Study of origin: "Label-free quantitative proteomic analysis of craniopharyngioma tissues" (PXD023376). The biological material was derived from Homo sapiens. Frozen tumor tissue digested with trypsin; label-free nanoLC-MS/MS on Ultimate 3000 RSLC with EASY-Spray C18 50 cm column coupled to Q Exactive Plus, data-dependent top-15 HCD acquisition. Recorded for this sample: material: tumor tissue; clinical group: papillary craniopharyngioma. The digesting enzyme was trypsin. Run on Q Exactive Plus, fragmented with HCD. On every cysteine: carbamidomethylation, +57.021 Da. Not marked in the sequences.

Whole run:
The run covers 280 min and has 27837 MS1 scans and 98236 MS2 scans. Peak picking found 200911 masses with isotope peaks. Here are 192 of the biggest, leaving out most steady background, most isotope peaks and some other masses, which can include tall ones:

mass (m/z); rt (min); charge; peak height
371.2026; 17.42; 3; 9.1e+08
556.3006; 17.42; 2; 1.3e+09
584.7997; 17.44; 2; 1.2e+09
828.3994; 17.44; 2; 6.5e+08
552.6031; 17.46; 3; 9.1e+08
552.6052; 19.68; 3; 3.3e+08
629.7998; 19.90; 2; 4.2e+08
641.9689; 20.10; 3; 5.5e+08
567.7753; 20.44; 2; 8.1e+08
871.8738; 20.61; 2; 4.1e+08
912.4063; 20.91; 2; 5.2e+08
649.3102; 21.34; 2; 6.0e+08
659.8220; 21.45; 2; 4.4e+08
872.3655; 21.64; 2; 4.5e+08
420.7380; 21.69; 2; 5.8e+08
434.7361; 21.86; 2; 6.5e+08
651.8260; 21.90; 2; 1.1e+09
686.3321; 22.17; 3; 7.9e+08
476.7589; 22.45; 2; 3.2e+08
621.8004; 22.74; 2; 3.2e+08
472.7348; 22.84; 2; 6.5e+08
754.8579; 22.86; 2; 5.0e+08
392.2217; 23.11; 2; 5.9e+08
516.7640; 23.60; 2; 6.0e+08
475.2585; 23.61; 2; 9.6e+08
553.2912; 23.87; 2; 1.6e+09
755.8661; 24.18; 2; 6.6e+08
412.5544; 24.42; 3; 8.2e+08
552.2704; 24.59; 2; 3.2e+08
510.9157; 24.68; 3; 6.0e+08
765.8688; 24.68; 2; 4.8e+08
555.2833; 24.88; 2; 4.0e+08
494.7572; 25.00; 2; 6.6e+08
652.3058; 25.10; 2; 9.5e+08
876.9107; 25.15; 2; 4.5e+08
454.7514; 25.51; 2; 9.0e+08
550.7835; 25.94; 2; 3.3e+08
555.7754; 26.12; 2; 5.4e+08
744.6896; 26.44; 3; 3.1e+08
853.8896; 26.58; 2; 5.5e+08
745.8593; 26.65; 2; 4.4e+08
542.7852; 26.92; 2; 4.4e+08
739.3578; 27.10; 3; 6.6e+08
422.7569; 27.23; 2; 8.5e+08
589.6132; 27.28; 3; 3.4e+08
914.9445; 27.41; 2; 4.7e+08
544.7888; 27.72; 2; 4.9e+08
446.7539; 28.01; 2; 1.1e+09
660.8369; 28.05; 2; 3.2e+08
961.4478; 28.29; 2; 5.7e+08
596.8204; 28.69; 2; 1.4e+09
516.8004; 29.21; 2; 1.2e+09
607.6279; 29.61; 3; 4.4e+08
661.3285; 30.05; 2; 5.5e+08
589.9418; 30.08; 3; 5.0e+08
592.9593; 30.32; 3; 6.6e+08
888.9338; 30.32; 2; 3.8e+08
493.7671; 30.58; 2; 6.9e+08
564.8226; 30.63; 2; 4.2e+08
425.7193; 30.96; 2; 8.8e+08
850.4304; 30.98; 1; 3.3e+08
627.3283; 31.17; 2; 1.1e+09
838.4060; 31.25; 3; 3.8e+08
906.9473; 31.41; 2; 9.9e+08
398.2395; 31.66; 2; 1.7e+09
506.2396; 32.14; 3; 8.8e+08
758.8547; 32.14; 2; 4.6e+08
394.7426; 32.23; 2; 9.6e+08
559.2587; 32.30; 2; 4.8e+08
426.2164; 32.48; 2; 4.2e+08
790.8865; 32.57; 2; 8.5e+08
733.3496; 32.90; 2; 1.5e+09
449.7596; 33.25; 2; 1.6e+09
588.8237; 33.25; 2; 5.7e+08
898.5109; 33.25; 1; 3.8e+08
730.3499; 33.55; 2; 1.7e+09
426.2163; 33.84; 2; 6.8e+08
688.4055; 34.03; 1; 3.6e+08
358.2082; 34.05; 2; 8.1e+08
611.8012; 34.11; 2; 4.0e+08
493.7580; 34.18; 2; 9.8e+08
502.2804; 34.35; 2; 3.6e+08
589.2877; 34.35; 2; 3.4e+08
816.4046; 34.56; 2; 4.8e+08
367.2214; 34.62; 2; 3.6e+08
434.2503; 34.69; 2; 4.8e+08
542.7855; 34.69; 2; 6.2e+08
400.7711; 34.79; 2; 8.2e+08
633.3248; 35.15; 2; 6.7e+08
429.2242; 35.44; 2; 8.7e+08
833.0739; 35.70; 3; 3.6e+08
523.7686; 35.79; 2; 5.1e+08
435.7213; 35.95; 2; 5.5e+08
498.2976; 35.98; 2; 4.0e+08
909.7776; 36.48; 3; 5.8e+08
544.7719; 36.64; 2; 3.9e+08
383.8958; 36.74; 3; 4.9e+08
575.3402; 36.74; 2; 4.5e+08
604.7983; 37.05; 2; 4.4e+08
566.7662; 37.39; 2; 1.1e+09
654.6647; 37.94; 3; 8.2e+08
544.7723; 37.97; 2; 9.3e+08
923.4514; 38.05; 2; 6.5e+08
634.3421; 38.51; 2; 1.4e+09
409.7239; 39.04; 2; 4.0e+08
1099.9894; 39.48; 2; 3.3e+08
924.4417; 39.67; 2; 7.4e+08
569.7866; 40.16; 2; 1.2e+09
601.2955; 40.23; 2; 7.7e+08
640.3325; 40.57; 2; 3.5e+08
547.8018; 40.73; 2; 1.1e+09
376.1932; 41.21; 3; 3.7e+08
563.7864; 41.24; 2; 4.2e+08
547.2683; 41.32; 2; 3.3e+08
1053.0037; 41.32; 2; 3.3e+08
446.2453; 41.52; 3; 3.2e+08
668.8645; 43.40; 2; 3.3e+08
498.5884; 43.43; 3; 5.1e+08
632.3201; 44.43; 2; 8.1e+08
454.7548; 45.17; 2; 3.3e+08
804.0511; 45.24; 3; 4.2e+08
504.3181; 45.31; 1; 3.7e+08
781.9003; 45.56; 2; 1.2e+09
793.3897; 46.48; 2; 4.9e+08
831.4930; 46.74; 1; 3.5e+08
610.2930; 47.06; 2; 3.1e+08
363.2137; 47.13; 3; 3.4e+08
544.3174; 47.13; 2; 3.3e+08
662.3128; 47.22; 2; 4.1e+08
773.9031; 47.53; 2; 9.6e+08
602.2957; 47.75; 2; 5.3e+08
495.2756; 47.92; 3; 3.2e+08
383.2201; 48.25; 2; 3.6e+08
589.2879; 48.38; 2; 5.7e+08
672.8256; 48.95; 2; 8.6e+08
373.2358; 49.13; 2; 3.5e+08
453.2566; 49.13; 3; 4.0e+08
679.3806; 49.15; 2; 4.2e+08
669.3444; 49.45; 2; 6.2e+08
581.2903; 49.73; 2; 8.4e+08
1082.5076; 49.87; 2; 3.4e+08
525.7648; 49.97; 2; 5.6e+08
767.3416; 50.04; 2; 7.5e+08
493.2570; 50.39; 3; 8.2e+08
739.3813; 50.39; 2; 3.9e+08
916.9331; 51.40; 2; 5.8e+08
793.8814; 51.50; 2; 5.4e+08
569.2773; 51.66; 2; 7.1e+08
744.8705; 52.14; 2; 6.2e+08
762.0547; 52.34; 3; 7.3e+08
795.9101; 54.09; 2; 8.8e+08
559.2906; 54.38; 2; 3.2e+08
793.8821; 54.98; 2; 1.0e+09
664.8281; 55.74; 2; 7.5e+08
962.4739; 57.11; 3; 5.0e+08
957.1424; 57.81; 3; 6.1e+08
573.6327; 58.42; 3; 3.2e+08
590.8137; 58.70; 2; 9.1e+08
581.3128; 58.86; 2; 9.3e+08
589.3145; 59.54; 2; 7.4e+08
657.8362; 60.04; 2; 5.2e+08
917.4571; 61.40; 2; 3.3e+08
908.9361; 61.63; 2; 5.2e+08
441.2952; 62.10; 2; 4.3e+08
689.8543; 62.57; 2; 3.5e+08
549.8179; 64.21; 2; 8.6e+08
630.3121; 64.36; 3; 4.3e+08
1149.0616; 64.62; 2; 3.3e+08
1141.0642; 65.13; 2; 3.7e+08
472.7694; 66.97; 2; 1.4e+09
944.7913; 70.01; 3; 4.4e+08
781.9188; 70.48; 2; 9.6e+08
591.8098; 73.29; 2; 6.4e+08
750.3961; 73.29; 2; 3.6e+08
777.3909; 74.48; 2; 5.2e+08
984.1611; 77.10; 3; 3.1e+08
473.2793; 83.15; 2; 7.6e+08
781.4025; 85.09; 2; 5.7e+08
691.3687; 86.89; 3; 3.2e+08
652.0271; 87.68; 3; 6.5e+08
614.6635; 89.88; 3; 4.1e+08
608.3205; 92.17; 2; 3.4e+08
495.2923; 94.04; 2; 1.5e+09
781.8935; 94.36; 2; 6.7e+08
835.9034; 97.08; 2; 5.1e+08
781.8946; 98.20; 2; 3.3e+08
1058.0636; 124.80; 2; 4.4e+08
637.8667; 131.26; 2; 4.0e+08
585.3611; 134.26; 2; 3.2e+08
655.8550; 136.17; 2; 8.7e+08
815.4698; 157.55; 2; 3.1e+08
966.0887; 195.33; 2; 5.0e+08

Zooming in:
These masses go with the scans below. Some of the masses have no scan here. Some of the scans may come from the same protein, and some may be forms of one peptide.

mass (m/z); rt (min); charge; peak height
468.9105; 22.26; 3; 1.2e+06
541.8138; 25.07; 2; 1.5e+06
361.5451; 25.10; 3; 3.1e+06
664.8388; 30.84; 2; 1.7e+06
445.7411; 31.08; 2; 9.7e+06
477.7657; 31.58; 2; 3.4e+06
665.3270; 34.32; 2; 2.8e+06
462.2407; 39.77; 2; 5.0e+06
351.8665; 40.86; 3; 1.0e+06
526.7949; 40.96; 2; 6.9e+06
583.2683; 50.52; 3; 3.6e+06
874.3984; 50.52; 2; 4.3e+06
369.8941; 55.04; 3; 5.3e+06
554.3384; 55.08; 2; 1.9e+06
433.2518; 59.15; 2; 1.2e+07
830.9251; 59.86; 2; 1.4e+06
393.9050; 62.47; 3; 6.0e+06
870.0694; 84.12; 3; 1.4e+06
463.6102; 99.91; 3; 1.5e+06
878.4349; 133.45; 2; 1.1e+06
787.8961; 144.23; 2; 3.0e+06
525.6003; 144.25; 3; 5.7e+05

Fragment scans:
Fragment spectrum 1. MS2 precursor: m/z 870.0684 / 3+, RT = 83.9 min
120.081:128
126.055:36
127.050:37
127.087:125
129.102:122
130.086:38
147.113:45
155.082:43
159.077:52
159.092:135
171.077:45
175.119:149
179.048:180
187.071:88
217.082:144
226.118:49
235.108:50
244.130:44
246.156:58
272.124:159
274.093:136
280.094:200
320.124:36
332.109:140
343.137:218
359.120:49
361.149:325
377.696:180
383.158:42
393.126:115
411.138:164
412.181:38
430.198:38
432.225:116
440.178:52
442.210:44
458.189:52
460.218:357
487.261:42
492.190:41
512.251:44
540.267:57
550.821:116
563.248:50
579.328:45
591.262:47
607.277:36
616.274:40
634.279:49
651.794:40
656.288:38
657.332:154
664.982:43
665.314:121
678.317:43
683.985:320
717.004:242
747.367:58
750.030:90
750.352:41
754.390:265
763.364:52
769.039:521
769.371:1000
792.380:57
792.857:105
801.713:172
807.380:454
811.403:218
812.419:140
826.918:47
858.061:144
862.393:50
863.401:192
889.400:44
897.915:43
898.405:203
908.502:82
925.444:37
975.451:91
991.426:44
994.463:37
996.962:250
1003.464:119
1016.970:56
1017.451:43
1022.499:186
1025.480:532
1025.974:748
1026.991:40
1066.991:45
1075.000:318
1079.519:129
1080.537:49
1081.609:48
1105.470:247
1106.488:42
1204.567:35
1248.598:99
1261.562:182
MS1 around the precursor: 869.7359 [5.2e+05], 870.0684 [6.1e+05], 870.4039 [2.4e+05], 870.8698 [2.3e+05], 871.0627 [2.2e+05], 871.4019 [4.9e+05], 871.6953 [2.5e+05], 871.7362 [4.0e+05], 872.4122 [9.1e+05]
Hits: unknown

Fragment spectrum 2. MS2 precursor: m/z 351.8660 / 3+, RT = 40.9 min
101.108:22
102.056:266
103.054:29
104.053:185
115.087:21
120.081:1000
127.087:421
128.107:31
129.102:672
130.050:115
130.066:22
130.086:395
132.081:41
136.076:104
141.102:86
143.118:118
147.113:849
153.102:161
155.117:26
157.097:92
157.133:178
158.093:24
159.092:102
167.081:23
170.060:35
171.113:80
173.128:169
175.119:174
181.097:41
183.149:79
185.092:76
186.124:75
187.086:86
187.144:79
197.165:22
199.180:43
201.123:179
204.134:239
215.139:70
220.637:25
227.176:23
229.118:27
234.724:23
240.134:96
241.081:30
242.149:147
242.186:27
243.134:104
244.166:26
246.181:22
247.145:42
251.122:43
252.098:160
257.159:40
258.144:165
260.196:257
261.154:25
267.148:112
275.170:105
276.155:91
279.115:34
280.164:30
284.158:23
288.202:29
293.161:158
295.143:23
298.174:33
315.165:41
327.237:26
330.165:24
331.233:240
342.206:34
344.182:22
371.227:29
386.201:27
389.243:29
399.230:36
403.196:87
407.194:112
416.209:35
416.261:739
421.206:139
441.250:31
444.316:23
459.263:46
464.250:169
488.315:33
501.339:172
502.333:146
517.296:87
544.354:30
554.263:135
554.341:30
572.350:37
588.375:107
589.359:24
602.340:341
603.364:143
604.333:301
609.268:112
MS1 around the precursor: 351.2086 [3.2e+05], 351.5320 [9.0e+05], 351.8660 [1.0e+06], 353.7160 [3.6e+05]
Hits:
- KEYMGLAIK as its M+1 isotope (confidence 99%)
From: Laminin subunit alpha-4 (LAMA4, Q16363)
Labelled peaks: [(101.108, "a1"), (102.056, "immonium E"), (104.053, "immonium M"), (129.102, "y1-H2O"), (130.086, "y1-NH3"), (136.076, "immonium Y"), (147.113, "y1"), (240.134, "b2-H2O"), (242.149, "GLA internal"), (242.186, "y2-H2O"), (258.144, "b2"), (260.196, "y2"), (331.233, "y3"), (403.196, "b3-H2O"), (421.206, "b3"), (444.316, "y4"), (501.339, "y5"), (609.268, "b5")]

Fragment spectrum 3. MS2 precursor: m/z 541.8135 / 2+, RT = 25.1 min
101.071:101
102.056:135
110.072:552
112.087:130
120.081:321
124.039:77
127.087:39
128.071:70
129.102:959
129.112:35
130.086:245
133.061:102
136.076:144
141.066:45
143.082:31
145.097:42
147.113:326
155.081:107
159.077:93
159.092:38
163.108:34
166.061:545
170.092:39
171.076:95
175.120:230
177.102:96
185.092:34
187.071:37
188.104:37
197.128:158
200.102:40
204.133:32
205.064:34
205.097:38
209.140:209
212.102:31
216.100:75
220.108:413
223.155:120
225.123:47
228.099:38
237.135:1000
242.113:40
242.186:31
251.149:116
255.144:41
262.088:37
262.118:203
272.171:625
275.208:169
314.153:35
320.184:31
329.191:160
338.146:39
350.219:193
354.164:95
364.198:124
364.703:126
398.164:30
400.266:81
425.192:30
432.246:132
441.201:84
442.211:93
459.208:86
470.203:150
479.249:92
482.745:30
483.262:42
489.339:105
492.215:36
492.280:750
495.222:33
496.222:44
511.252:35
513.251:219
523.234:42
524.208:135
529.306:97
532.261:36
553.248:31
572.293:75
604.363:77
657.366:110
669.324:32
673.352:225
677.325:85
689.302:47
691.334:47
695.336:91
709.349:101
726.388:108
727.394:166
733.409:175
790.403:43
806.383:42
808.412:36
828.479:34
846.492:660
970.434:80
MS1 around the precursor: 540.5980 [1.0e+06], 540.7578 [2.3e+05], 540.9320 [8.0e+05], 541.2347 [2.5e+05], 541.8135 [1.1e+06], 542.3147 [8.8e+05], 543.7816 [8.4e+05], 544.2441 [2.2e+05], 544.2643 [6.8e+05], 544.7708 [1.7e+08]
Hits:
- VHLEDTLKK (confidence 99%)
From: Laminin subunit alpha-4 (LAMA4, Q16363)
Labelled peaks: [(102.056, "immonium E"), (110.072, "immonium H"), (129.102, "y1-H2O"), (130.086, "y1-NH3"), (147.113, "y1"), (209.140, "a2"), (237.135, "b2"), (275.208, "y2"), (350.219, "b3"), (459.208, "LEDT internal"), (489.339, "y4"), (492.280, "y8++"), (495.222, "HLED internal"), (604.363, "y5"), (677.325, "b6-H2O"), (695.336, "b6"), (733.409, "y6"), (790.403, "b7-H2O"), (808.412, "b7"), (828.479, "y7-H2O"), (846.492, "y7")]

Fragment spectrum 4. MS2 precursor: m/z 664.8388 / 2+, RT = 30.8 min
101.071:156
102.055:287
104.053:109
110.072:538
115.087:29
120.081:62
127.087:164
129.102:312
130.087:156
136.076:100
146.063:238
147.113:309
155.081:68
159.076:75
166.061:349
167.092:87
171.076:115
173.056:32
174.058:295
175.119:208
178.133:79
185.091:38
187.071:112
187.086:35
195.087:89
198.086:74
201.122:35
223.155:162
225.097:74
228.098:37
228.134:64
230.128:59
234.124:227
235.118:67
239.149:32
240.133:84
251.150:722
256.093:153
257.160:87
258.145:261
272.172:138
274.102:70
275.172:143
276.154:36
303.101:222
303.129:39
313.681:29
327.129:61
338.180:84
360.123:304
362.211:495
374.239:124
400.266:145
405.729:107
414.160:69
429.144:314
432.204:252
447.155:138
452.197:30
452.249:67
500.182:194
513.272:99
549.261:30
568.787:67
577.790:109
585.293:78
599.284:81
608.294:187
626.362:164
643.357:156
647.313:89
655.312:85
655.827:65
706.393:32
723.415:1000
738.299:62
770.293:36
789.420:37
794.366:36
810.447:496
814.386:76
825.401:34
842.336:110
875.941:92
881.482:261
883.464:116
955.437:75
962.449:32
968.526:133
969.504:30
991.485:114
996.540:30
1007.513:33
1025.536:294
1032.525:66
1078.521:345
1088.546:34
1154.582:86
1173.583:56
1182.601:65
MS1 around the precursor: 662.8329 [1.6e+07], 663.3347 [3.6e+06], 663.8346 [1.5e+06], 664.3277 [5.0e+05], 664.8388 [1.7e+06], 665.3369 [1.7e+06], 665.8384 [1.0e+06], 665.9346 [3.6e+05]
Hits:
- LHSSDMNGLVQK (confidence 90%)
From: Laminin subunit alpha-4 (LAMA4, Q16363)
Labelled peaks: [(101.071, "immonium Q"), (104.053, "immonium M"), (110.072, "immonium H"), (129.102, "y1-H2O"), (130.087, "y1-NH3"), (147.113, "y1"), (223.155, "a2"), (251.150, "b2"), (257.160, "y2-H2O"), (258.145, "y2-NH3"), (275.172, "y2"), (338.180, "b3"), (374.239, "y3"), (599.284, "y11-H2O++"), (608.294, "y11++"), (655.827, "p-H2O++"), (789.420, "y7"), (842.336, "b8"), (955.437, "b9"), (991.485, "y9"), (1078.521, "y10")]

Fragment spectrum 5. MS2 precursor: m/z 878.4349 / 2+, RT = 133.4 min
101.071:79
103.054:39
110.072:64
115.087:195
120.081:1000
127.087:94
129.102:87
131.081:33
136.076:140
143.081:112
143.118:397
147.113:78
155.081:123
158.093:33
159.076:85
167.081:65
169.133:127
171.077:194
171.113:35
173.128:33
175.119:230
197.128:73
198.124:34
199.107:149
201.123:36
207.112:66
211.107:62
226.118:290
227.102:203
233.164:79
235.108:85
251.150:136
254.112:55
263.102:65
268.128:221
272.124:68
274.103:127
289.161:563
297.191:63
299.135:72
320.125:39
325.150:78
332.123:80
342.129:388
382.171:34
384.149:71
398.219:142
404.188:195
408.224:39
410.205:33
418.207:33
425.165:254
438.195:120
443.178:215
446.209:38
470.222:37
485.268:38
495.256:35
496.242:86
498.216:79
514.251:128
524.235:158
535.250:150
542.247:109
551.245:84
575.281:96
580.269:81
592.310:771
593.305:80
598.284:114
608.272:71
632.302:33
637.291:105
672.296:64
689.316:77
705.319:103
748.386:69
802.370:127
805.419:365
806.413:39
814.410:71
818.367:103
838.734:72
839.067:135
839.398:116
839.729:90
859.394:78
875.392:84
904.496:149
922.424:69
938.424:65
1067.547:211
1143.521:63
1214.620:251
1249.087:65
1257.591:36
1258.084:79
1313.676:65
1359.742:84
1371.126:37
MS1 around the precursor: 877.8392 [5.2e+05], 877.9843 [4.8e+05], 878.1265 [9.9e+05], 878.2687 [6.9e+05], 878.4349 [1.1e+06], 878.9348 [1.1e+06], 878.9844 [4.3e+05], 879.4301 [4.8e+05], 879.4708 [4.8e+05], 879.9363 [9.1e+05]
Hits:
- PEDTVFYVGGVPSNFK (confidence 99%)
From: Laminin subunit alpha-4 (LAMA4, Q16363)
Labelled peaks: [(120.081, "immonium F"), (129.102, "y1-H2O"), (136.076, "immonium Y"), (147.113, "y1"), (199.107, "a2"), (227.102, "b2"), (299.135, "PSN internal"), (342.129, "b3"), (408.224, "y3"), (410.205, "VFY internal"), (425.165, "b4-H2O"), (443.178, "b4"), (495.256, "y4"), (514.251, "a5"), (524.235, "b5-H2O"), (542.247, "b5"), (575.281, "y5-NH3"), (592.310, "y5"), (689.316, "b6"), (748.386, "y7"), (805.419, "y8"), (904.496, "y9"), (1067.547, "y10"), (1214.620, "y11"), (1313.676, "y12")]

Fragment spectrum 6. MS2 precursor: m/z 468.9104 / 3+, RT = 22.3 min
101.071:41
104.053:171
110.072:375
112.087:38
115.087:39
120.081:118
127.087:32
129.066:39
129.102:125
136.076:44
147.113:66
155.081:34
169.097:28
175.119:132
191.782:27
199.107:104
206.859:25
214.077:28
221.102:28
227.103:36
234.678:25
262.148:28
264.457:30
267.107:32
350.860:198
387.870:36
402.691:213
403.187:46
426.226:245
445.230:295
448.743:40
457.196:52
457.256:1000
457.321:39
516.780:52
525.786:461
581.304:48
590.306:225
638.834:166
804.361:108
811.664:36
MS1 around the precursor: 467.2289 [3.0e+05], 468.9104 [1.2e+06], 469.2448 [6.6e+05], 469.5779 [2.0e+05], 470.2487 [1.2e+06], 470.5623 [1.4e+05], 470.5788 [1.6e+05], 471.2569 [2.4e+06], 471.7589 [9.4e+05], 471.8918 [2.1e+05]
Hits:
- AGPEHPAMVRPSR (confidence 99%)
From: Ras-interacting protein 1 (RASIP1, Q5U651)
Labelled peaks: [(101.071, "a2"), (104.053, "immonium M"), (110.072, "immonium H"), (112.087, "immonium R-NH3"), (127.087, "GP-CO internal"), (129.066, "b2"), (155.081, "GP internal"), (169.097, "PA internal"), (175.119, "y1"), (199.107, "PE-CO internal"), (227.103, "PE internal"), (262.148, "y2"), (267.107, "EH internal"), (426.226, "y11+++"), (445.230, "y12+++"), (448.743, "y8-NH3++"), (457.256, "y8++"), (516.780, "y9-H2O++"), (525.786, "y9++"), (581.304, "y10-H2O++"), (590.306, "y10++"), (638.834, "y11++")]

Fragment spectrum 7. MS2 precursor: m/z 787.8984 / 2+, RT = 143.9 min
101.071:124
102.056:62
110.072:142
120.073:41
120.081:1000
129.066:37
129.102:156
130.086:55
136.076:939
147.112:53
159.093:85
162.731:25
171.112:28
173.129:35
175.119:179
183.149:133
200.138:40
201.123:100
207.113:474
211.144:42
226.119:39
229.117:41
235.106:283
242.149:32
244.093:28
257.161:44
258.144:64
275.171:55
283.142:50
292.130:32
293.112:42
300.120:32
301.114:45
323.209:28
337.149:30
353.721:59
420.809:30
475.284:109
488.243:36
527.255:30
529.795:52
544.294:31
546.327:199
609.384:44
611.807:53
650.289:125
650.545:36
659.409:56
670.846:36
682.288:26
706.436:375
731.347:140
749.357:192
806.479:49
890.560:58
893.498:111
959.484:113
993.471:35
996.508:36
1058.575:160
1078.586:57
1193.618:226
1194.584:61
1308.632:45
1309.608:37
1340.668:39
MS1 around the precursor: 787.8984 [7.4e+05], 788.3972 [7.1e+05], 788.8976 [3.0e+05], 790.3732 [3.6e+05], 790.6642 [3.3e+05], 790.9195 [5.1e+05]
Hits:
- AYFN[Deamidated]GQSFIASIQK (confidence 99%)
From: Laminin subunit alpha-4 (LAMA4, Q16363)
Labelled peaks: [(101.071, "immonium Q"), (120.081, "immonium F"), (129.102, "y1-H2O"), (130.086, "y1-NH3"), (136.076, "immonium Y"), (147.112, "y1"), (173.129, "SI-CO internal"), (201.123, "SI internal"), (207.113, "a2"), (235.106, "b2"), (242.149, "IQ internal"), (257.161, "y2-H2O"), (258.144, "y2-NH3"), (275.171, "y2"), (301.114, "N[Deamidated]GQ internal"), (475.284, "y4"), (546.327, "y5"), (659.409, "y6"), (670.846, "y12++"), (682.288, "b6"), (806.479, "y7"), (893.498, "y8"), (1078.586, "y10"), (1193.618, "y11"), (1340.668, "y12")]

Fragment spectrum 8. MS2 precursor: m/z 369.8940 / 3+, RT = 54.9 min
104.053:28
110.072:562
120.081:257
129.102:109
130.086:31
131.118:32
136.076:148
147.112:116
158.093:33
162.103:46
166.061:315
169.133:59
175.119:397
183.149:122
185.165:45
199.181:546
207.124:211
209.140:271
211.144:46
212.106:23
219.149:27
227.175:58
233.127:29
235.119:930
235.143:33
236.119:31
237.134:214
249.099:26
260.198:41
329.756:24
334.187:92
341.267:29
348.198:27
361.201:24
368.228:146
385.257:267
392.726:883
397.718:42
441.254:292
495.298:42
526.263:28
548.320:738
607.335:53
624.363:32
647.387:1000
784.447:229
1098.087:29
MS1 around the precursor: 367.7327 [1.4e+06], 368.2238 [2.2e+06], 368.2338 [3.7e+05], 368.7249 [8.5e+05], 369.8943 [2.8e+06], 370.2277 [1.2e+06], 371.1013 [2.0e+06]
Hits:
- ILPHVYPIR (confidence 99%)
From: Long-chain fatty acid transport protein 1 (SLC27A1, Q6PCB7)
Labelled peaks: [(110.072, "immonium H"), (136.076, "immonium Y"), (158.093, "y1-NH3"), (175.119, "y1"), (183.149, "LP-CO internal"), (199.181, "a2"), (207.124, "PH-CO internal"), (209.140, "HV-CO internal"), (211.144, "LP internal"), (227.175, "b2"), (235.119, "PH internal"), (237.134, "HV internal"), (334.187, "PHV internal"), (368.228, "y3-NH3"), (385.257, "y3"), (392.726, "y6++"), (441.254, "y7++"), (548.320, "y4"), (647.387, "y5"), (784.447, "y6")]

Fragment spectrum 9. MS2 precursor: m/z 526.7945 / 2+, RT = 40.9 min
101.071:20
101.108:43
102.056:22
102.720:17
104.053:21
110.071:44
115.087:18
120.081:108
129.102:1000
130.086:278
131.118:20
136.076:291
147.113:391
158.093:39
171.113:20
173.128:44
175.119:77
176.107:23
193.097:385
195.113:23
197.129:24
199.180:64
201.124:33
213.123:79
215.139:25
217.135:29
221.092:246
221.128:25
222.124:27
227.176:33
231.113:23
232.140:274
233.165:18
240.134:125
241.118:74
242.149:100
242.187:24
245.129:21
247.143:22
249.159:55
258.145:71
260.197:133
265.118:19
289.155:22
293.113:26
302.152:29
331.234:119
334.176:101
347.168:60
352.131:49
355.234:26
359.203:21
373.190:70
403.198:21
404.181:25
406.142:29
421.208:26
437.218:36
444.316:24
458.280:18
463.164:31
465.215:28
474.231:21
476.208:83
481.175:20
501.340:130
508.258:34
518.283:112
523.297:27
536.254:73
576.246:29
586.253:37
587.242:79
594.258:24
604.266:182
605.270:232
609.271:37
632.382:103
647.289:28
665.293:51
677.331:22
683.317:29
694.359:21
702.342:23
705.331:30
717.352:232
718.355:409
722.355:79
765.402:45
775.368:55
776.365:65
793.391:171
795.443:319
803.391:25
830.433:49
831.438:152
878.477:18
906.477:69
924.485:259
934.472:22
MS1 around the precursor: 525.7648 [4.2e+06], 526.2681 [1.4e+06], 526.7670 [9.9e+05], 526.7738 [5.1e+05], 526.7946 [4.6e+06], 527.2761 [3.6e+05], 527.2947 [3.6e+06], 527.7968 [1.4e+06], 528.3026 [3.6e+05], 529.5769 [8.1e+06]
Hits:
- KEYMGLAIK (confidence 99%)
From: Laminin subunit alpha-4 (LAMA4, Q16363)
Labelled peaks: [(101.108, "a1"), (102.056, "immonium E"), (104.053, "immonium M"), (129.102, "y1-H2O"), (130.086, "y1-NH3"), (136.076, "immonium Y"), (147.113, "y1"), (240.134, "b2-H2O"), (241.118, "b2-NH3"), (242.149, "GLA internal"), (242.187, "y2-H2O"), (258.145, "b2"), (260.197, "y2"), (302.152, "MGL internal"), (331.234, "y3"), (352.131, "YMG internal"), (355.234, "GLAI internal"), (373.190, "MGLA internal"), (403.198, "b3-H2O"), (404.181, "b3-NH3"), (421.208, "b3"), (444.316, "y4"), (465.215, "YMGL internal"), (481.175, "EYMG internal"), (501.340, "y5"), (518.283, "p-NH3++"), (609.271, "b5"), (632.382, "y6"), (694.359, "a6"), (705.331, "b6-NH3"), (722.355, "b6"), (776.365, "b7-NH3"), (793.391, "b7"), (795.443, "y7"), (878.477, "a8"), (906.477, "b8"), (924.485, "y8")]
Likely interfering peptide: GYILQEDGR, 2+, precursor 525.77. Ions: y1 175.119, b2 221.092, y2 232.140, b3 334.176, y3 347.168, y4 476.208, y5 604.266, y6 717.352, y7 830.433

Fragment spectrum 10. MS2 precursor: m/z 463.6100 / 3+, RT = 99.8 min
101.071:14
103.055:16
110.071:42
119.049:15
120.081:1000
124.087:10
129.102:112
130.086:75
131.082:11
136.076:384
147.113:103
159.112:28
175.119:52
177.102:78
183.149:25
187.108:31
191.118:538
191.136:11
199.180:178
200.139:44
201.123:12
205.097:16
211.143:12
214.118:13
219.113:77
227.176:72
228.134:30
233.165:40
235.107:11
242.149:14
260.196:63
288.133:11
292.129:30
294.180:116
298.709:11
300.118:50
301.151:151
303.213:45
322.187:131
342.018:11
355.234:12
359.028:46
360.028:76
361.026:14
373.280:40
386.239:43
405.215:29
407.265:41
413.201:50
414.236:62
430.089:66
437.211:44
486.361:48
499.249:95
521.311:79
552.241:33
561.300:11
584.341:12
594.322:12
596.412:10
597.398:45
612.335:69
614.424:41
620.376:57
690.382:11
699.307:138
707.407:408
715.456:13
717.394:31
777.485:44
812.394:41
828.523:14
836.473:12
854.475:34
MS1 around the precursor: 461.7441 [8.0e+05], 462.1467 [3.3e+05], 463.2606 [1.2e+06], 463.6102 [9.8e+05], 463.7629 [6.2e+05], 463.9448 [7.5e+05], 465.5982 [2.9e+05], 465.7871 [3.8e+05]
Hits:
- KAPSDLYQIILK (confidence 99%)
From: Calpain-1 catalytic subunit (CAPN1, P07384)
Labelled peaks: [(101.071, "immonium Q"), (129.102, "y1-H2O"), (130.086, "y1-NH3"), (136.076, "immonium Y"), (147.113, "y1"), (200.139, "b2"), (260.196, "y2"), (373.280, "y3"), (486.361, "y4"), (499.249, "b5"), (584.341, "a6"), (594.322, "b6-H2O"), (597.398, "y5-NH3"), (612.335, "b6"), (614.424, "y5"), (777.485, "y6")]
Likely interfering peptide: AFSVNIFK, 2+, precursor 463.26. Ions: b2 219.113, y2 294.180, b4 405.215, y3 407.265, y4 521.311, y5 620.376, y6 707.407, y7 854.475

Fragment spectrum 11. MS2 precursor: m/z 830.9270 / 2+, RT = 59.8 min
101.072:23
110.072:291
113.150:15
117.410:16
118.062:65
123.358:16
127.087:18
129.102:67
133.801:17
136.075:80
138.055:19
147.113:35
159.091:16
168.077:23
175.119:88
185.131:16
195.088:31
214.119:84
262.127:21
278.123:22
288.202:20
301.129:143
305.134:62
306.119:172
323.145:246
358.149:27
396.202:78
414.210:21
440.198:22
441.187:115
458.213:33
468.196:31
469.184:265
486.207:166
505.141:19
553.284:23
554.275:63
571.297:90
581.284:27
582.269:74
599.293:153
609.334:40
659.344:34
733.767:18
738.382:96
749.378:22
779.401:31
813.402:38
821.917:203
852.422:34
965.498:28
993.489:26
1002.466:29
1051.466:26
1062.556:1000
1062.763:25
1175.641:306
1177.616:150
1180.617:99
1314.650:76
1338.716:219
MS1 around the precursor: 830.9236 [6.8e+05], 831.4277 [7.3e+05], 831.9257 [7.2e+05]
Hits:
- QGHYLPLNEAVYTR (confidence 99%)
From: Long-chain fatty acid transport protein 1 (SLC27A1, Q6PCB7)
Labelled peaks: [(101.072, "a1"), (110.072, "immonium H"), (136.075, "immonium Y"), (168.077, "b2-H2O"), (175.119, "y1"), (195.088, "GH internal"), (301.129, "HY internal"), (305.134, "b3-H2O"), (306.119, "b3-NH3"), (323.145, "b3"), (358.149, "GHY internal"), (414.210, "HYL internal"), (458.213, "a4"), (468.196, "b4-H2O"), (469.184, "b4-NH3"), (486.207, "b4"), (571.297, "a5"), (581.284, "b5-H2O"), (582.269, "b5-NH3"), (599.293, "b5"), (609.334, "y5"), (738.382, "y6"), (821.917, "p-H2O++"), (852.422, "y7"), (965.498, "y8"), (1062.556, "y9"), (1175.641, "y10")]

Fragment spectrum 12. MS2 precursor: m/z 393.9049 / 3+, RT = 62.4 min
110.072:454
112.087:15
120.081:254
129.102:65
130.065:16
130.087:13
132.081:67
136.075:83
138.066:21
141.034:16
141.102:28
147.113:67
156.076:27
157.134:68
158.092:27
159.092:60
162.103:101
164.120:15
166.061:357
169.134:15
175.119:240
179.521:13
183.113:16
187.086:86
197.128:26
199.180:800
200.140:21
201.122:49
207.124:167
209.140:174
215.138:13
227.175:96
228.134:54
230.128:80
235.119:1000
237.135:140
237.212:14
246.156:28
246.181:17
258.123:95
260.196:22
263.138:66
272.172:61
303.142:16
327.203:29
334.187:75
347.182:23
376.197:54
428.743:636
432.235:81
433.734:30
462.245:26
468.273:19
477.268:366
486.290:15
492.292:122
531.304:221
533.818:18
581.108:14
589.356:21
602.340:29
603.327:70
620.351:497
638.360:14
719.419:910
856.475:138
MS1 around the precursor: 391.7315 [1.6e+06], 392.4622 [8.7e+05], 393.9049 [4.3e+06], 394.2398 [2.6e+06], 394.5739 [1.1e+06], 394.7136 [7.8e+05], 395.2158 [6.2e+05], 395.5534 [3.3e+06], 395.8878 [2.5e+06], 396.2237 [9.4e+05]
Hits:
- LIPHVQVFAR (confidence 99%)
From: Endoplasmic reticulum transmembrane helix translocase (ATP13A1, Q9HD20)
Labelled peaks: [(110.072, "immonium H"), (112.087, "immonium R-NH3"), (120.081, "immonium F"), (158.092, "y1-NH3"), (175.119, "y1"), (199.180, "a2"), (200.140, "VQ-CO internal"), (207.124, "PH-CO internal"), (209.140, "HV-CO internal"), (227.175, "b2"), (228.134, "VQ internal"), (235.119, "PH internal"), (237.135, "HV internal"), (246.156, "y2"), (327.203, "VQV internal"), (334.187, "PHV internal"), (376.197, "y3-NH3"), (428.743, "y7++"), (462.245, "PHVQ internal"), (477.268, "y8++"), (492.292, "y4"), (603.327, "y5-NH3"), (620.351, "y5"), (719.419, "y6"), (856.475, "y7")]

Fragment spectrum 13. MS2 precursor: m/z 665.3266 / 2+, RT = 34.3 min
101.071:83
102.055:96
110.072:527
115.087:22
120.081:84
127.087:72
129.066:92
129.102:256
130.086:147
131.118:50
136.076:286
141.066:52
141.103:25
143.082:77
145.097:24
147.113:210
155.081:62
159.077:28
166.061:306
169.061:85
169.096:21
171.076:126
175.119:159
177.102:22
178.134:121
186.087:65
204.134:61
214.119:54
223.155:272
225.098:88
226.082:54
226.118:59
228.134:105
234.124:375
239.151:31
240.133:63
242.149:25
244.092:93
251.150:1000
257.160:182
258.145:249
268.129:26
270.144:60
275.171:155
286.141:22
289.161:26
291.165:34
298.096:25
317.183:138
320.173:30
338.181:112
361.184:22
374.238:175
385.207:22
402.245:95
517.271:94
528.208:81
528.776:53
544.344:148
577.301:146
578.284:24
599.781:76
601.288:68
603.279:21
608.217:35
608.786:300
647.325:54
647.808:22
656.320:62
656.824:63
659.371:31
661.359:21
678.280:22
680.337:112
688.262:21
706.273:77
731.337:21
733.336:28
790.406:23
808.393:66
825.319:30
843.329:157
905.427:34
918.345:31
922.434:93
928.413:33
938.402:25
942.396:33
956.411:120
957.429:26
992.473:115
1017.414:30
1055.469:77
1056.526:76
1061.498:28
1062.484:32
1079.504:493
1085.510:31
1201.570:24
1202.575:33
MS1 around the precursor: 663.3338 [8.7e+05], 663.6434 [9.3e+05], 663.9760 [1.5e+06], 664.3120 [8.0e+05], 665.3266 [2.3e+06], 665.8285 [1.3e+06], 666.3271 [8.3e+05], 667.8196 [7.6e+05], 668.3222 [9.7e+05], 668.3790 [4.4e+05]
Compared with scan 4, this peptide measures about 0.98 Da heavier. Shared peaks include that scan's b2, b3, y1, y2 and y3. Shifted by that mass: scan 4's b8 to 843.329, b9 to 956.411, y7 to 790.406, y9 to 992.473, y10 to 1079.504.
Hits:
- LHSSDMN[Deamidated]GLVQK (confidence 99%)
From: Laminin subunit alpha-4 (LAMA4, Q16363)
Labelled peaks: [(101.071, "immonium Q"), (110.072, "immonium H"), (129.102, "y1-H2O"), (130.086, "y1-NH3"), (147.113, "y1"), (223.155, "a2"), (225.098, "HS internal"), (228.134, "VQ internal"), (251.150, "b2"), (257.160, "y2-H2O"), (258.145, "y2-NH3"), (275.171, "y2"), (286.141, "N[Deamidated]GL internal"), (320.173, "b3-H2O"), (338.181, "b3"), (374.238, "y3"), (385.207, "N[Deamidated]GLV internal"), (544.344, "y5"), (599.781, "y11-H2O++"), (608.786, "y11++"), (656.320, "p-H2O++"), (656.824, "p-H2O++ isotope"), (659.371, "y6"), (790.406, "y7"), (825.319, "b8-H2O"), (843.329, "b8"), (905.427, "y8"), (928.413, "a9"), (938.402, "b9-H2O"), (956.411, "b9"), (992.473, "y9"), (1055.469, "b10"), (1061.498, "y10-H2O"), (1062.484, "y10-NH3"), (1079.504, "y10")]

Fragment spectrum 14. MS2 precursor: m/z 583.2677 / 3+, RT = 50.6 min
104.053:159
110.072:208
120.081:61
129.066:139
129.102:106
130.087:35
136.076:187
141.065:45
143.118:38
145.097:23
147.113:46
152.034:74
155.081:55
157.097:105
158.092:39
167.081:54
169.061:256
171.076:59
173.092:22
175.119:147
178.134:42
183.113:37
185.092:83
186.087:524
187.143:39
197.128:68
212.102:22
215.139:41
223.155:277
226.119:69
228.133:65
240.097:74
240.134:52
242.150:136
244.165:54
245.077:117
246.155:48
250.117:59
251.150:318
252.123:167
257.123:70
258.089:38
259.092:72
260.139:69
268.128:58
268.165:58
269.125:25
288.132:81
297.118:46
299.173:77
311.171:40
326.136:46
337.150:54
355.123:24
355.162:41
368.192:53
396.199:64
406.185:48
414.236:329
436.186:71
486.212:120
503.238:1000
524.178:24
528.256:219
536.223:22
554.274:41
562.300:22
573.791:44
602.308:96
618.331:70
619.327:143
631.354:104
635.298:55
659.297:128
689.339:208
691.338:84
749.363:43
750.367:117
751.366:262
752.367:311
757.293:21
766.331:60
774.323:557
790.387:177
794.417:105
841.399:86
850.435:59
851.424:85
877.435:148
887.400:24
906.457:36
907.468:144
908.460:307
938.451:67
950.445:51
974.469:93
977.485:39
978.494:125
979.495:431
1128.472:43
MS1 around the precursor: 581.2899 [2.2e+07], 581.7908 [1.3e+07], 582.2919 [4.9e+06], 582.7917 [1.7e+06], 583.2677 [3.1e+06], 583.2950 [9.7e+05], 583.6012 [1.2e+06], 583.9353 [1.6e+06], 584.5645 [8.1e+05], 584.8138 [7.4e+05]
Hits:
- HIYNMDPSTSVPCAR (confidence 99%)
From: Laminin subunit alpha-4 (LAMA4, Q16363)
Labelled peaks: [(104.053, "immonium M"), (110.072, "immonium H"), (136.076, "immonium Y"), (157.097, "PS-CO internal"), (158.092, "y1-NH3"), (167.081, "PS-H2O internal"), (175.119, "y1"), (185.092, "PS internal"), (197.128, "VP internal"), (223.155, "a2"), (246.155, "y2"), (251.150, "b2"), (252.123, "y4++"), (258.089, "PC internal"), (396.199, "b3-H2O"), (406.185, "y3"), (486.212, "y4-NH3"), (503.238, "y4"), (524.178, "YNMD internal"), (528.256, "b4"), (602.308, "y5"), (659.297, "b5"), (689.339, "y6"), (757.293, "b6-NH3"), (774.323, "b6"), (790.387, "y7"), (974.469, "y9"), (1128.472, "b10-H2O")]

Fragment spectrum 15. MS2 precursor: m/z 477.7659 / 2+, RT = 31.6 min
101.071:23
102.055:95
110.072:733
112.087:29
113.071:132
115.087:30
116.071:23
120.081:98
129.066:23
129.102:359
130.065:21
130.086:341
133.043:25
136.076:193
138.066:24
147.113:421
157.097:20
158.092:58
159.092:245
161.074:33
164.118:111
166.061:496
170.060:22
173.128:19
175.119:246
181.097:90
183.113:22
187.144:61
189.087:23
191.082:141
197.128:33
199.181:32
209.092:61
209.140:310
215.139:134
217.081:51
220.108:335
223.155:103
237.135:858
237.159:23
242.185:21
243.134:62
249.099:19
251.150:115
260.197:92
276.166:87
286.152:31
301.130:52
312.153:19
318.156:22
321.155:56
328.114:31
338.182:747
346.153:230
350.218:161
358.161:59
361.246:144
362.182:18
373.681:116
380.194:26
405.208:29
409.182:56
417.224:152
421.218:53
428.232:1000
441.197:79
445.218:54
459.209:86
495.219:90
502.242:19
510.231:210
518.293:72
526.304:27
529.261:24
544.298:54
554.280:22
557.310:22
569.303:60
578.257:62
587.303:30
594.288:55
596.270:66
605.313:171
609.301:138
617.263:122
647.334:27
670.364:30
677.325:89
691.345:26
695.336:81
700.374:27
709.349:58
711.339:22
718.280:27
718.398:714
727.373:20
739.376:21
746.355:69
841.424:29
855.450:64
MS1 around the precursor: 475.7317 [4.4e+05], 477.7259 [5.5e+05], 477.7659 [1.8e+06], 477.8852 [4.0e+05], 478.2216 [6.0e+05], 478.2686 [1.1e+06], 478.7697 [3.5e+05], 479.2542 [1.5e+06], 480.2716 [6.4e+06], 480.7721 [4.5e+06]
Against scan 3, the neutral mass is about 128.10 Da lighter. The peaks in common include scan 3's b2, b3, b6 and y1. Moved by the same mass, divided by the ion's charge: that scan's y4 to 361.246 (y3 here), y6 to 605.313 (y5 here), y7 to 718.398 (y6 here), y8++ to 428.232 (y7++ here).
Hits:
- VHLEDTLK (confidence 99%)
From: Laminin subunit alpha-4 (LAMA4, Q16363)
Labelled peaks: [(102.055, "immonium E"), (110.072, "immonium H"), (129.102, "y1-H2O"), (130.086, "y1-NH3"), (147.113, "y1"), (187.144, "TL-CO internal"), (189.087, "DT-CO internal"), (197.128, "TL-H2O internal"), (209.140, "a2"), (215.139, "TL internal"), (217.081, "DT internal"), (223.155, "HL-CO internal"), (237.135, "b2"), (242.185, "y2-H2O"), (243.134, "LE internal"), (251.150, "HL internal"), (260.197, "y2"), (350.218, "b3"), (358.161, "LED internal"), (361.246, "y3"), (362.182, "HLE-H2O internal"), (380.194, "HLE internal"), (428.232, "y7++"), (459.209, "LEDT internal"), (495.219, "HLED internal"), (587.303, "y5-H2O"), (594.288, "b5"), (605.313, "y5"), (677.325, "b6-H2O"), (695.336, "b6"), (718.398, "y6"), (855.450, "y7")]

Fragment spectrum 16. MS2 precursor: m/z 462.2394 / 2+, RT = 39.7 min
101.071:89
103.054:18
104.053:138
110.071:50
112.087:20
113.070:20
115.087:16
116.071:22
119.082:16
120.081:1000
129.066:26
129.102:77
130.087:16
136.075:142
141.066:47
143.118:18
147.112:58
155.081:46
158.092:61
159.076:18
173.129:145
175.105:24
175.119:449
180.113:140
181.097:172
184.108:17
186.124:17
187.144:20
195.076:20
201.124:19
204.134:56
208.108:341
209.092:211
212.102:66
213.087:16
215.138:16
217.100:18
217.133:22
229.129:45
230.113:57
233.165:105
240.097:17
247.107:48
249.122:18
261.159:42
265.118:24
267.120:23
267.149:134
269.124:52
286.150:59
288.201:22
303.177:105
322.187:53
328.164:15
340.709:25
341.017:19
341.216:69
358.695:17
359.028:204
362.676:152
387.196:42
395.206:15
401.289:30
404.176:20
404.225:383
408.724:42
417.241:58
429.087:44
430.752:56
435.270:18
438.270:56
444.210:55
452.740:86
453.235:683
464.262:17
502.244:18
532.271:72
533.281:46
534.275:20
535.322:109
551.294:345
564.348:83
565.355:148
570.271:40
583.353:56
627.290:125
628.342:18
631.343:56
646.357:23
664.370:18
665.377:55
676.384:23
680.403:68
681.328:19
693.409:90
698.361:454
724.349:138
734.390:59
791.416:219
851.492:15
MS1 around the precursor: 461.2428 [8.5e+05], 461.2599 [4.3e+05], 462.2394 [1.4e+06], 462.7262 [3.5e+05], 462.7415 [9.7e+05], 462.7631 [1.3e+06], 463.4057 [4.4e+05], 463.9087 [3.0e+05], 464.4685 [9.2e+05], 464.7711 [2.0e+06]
Hits:
- QPFFTQR (confidence 99%)
From: Laminin subunit alpha-4 (LAMA4, Q16363)
Labelled peaks: [(101.071, "a1"), (112.087, "immonium R-NH3"), (120.081, "immonium F"), (158.092, "y1-NH3"), (175.119, "y1"), (208.108, "b2-H2O"), (209.092, "b2-NH3"), (212.102, "TQ-H2O internal"), (230.113, "TQ internal"), (249.122, "FT internal"), (286.150, "y2-NH3"), (303.177, "y2"), (387.196, "y3-NH3"), (404.225, "y3"), (453.235, "p-H2O++"), (502.244, "b4-H2O"), (533.281, "y4-H2O"), (551.294, "y4"), (681.328, "y5-NH3"), (698.361, "y5")]
Likely interfering peptide: IFEPPPPK, 2+, precursor 462.76. Ions: y1 147.112, b2 261.159, y3 341.216, y4 438.270, y5 535.322, y6 664.370

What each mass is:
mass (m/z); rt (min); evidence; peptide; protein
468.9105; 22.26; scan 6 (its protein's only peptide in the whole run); AGPEHPAMVRPSR; RASIP1 (rests on one peptide)
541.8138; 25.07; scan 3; VHLEDTLKK; LAMA4
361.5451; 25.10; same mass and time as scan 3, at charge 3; VHLEDTLKK; LAMA4
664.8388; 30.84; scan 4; LHSSDMNGLVQK; LAMA4
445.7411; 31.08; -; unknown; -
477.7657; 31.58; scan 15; VHLEDTLK; LAMA4
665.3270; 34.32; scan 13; LHSSDMN[Deamidated]GLVQK; LAMA4
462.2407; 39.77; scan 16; QPFFTQR; LAMA4
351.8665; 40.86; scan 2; KEYMGLAIK as its M+1 isotope; LAMA4
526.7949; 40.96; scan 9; KEYMGLAIK; LAMA4
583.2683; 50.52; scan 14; HIYNMDPSTSVPCAR; LAMA4
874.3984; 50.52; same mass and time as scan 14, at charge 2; HIYNMDPSTSVPCAR; LAMA4
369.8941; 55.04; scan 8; ILPHVYPIR; SLC27A1
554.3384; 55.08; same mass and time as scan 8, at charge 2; ILPHVYPIR; SLC27A1
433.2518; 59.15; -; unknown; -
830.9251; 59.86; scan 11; QGHYLPLNEAVYTR; SLC27A1
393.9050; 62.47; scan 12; LIPHVQVFAR; ATP13A1
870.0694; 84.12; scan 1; unknown; -
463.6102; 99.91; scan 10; KAPSDLYQIILK; CAPN1
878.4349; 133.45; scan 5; PEDTVFYVGGVPSNFK; LAMA4
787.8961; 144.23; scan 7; AYFN[Deamidated]GQSFIASIQK; LAMA4
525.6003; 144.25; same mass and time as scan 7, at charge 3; AYFN[Deamidated]GQSFIASIQK; LAMA4

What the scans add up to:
- Scans 2, 3, 4, 5, 7, 9, 13, 14, 15 and 16: 8 peptides of Laminin subunit alpha-4 (LAMA4, Q16363). These scans cover residues 434-440, 608-619, 892-900, 977-992, 1023-1037, 1120-1128 and 1237-1250 of its 1823 residues.
- Scans 8 and 11: 2 peptides of Long-chain fatty acid transport protein 1 (SLC27A1, Q6PCB7). These scans cover residues 412-420 and 625-638 of its 646 residues.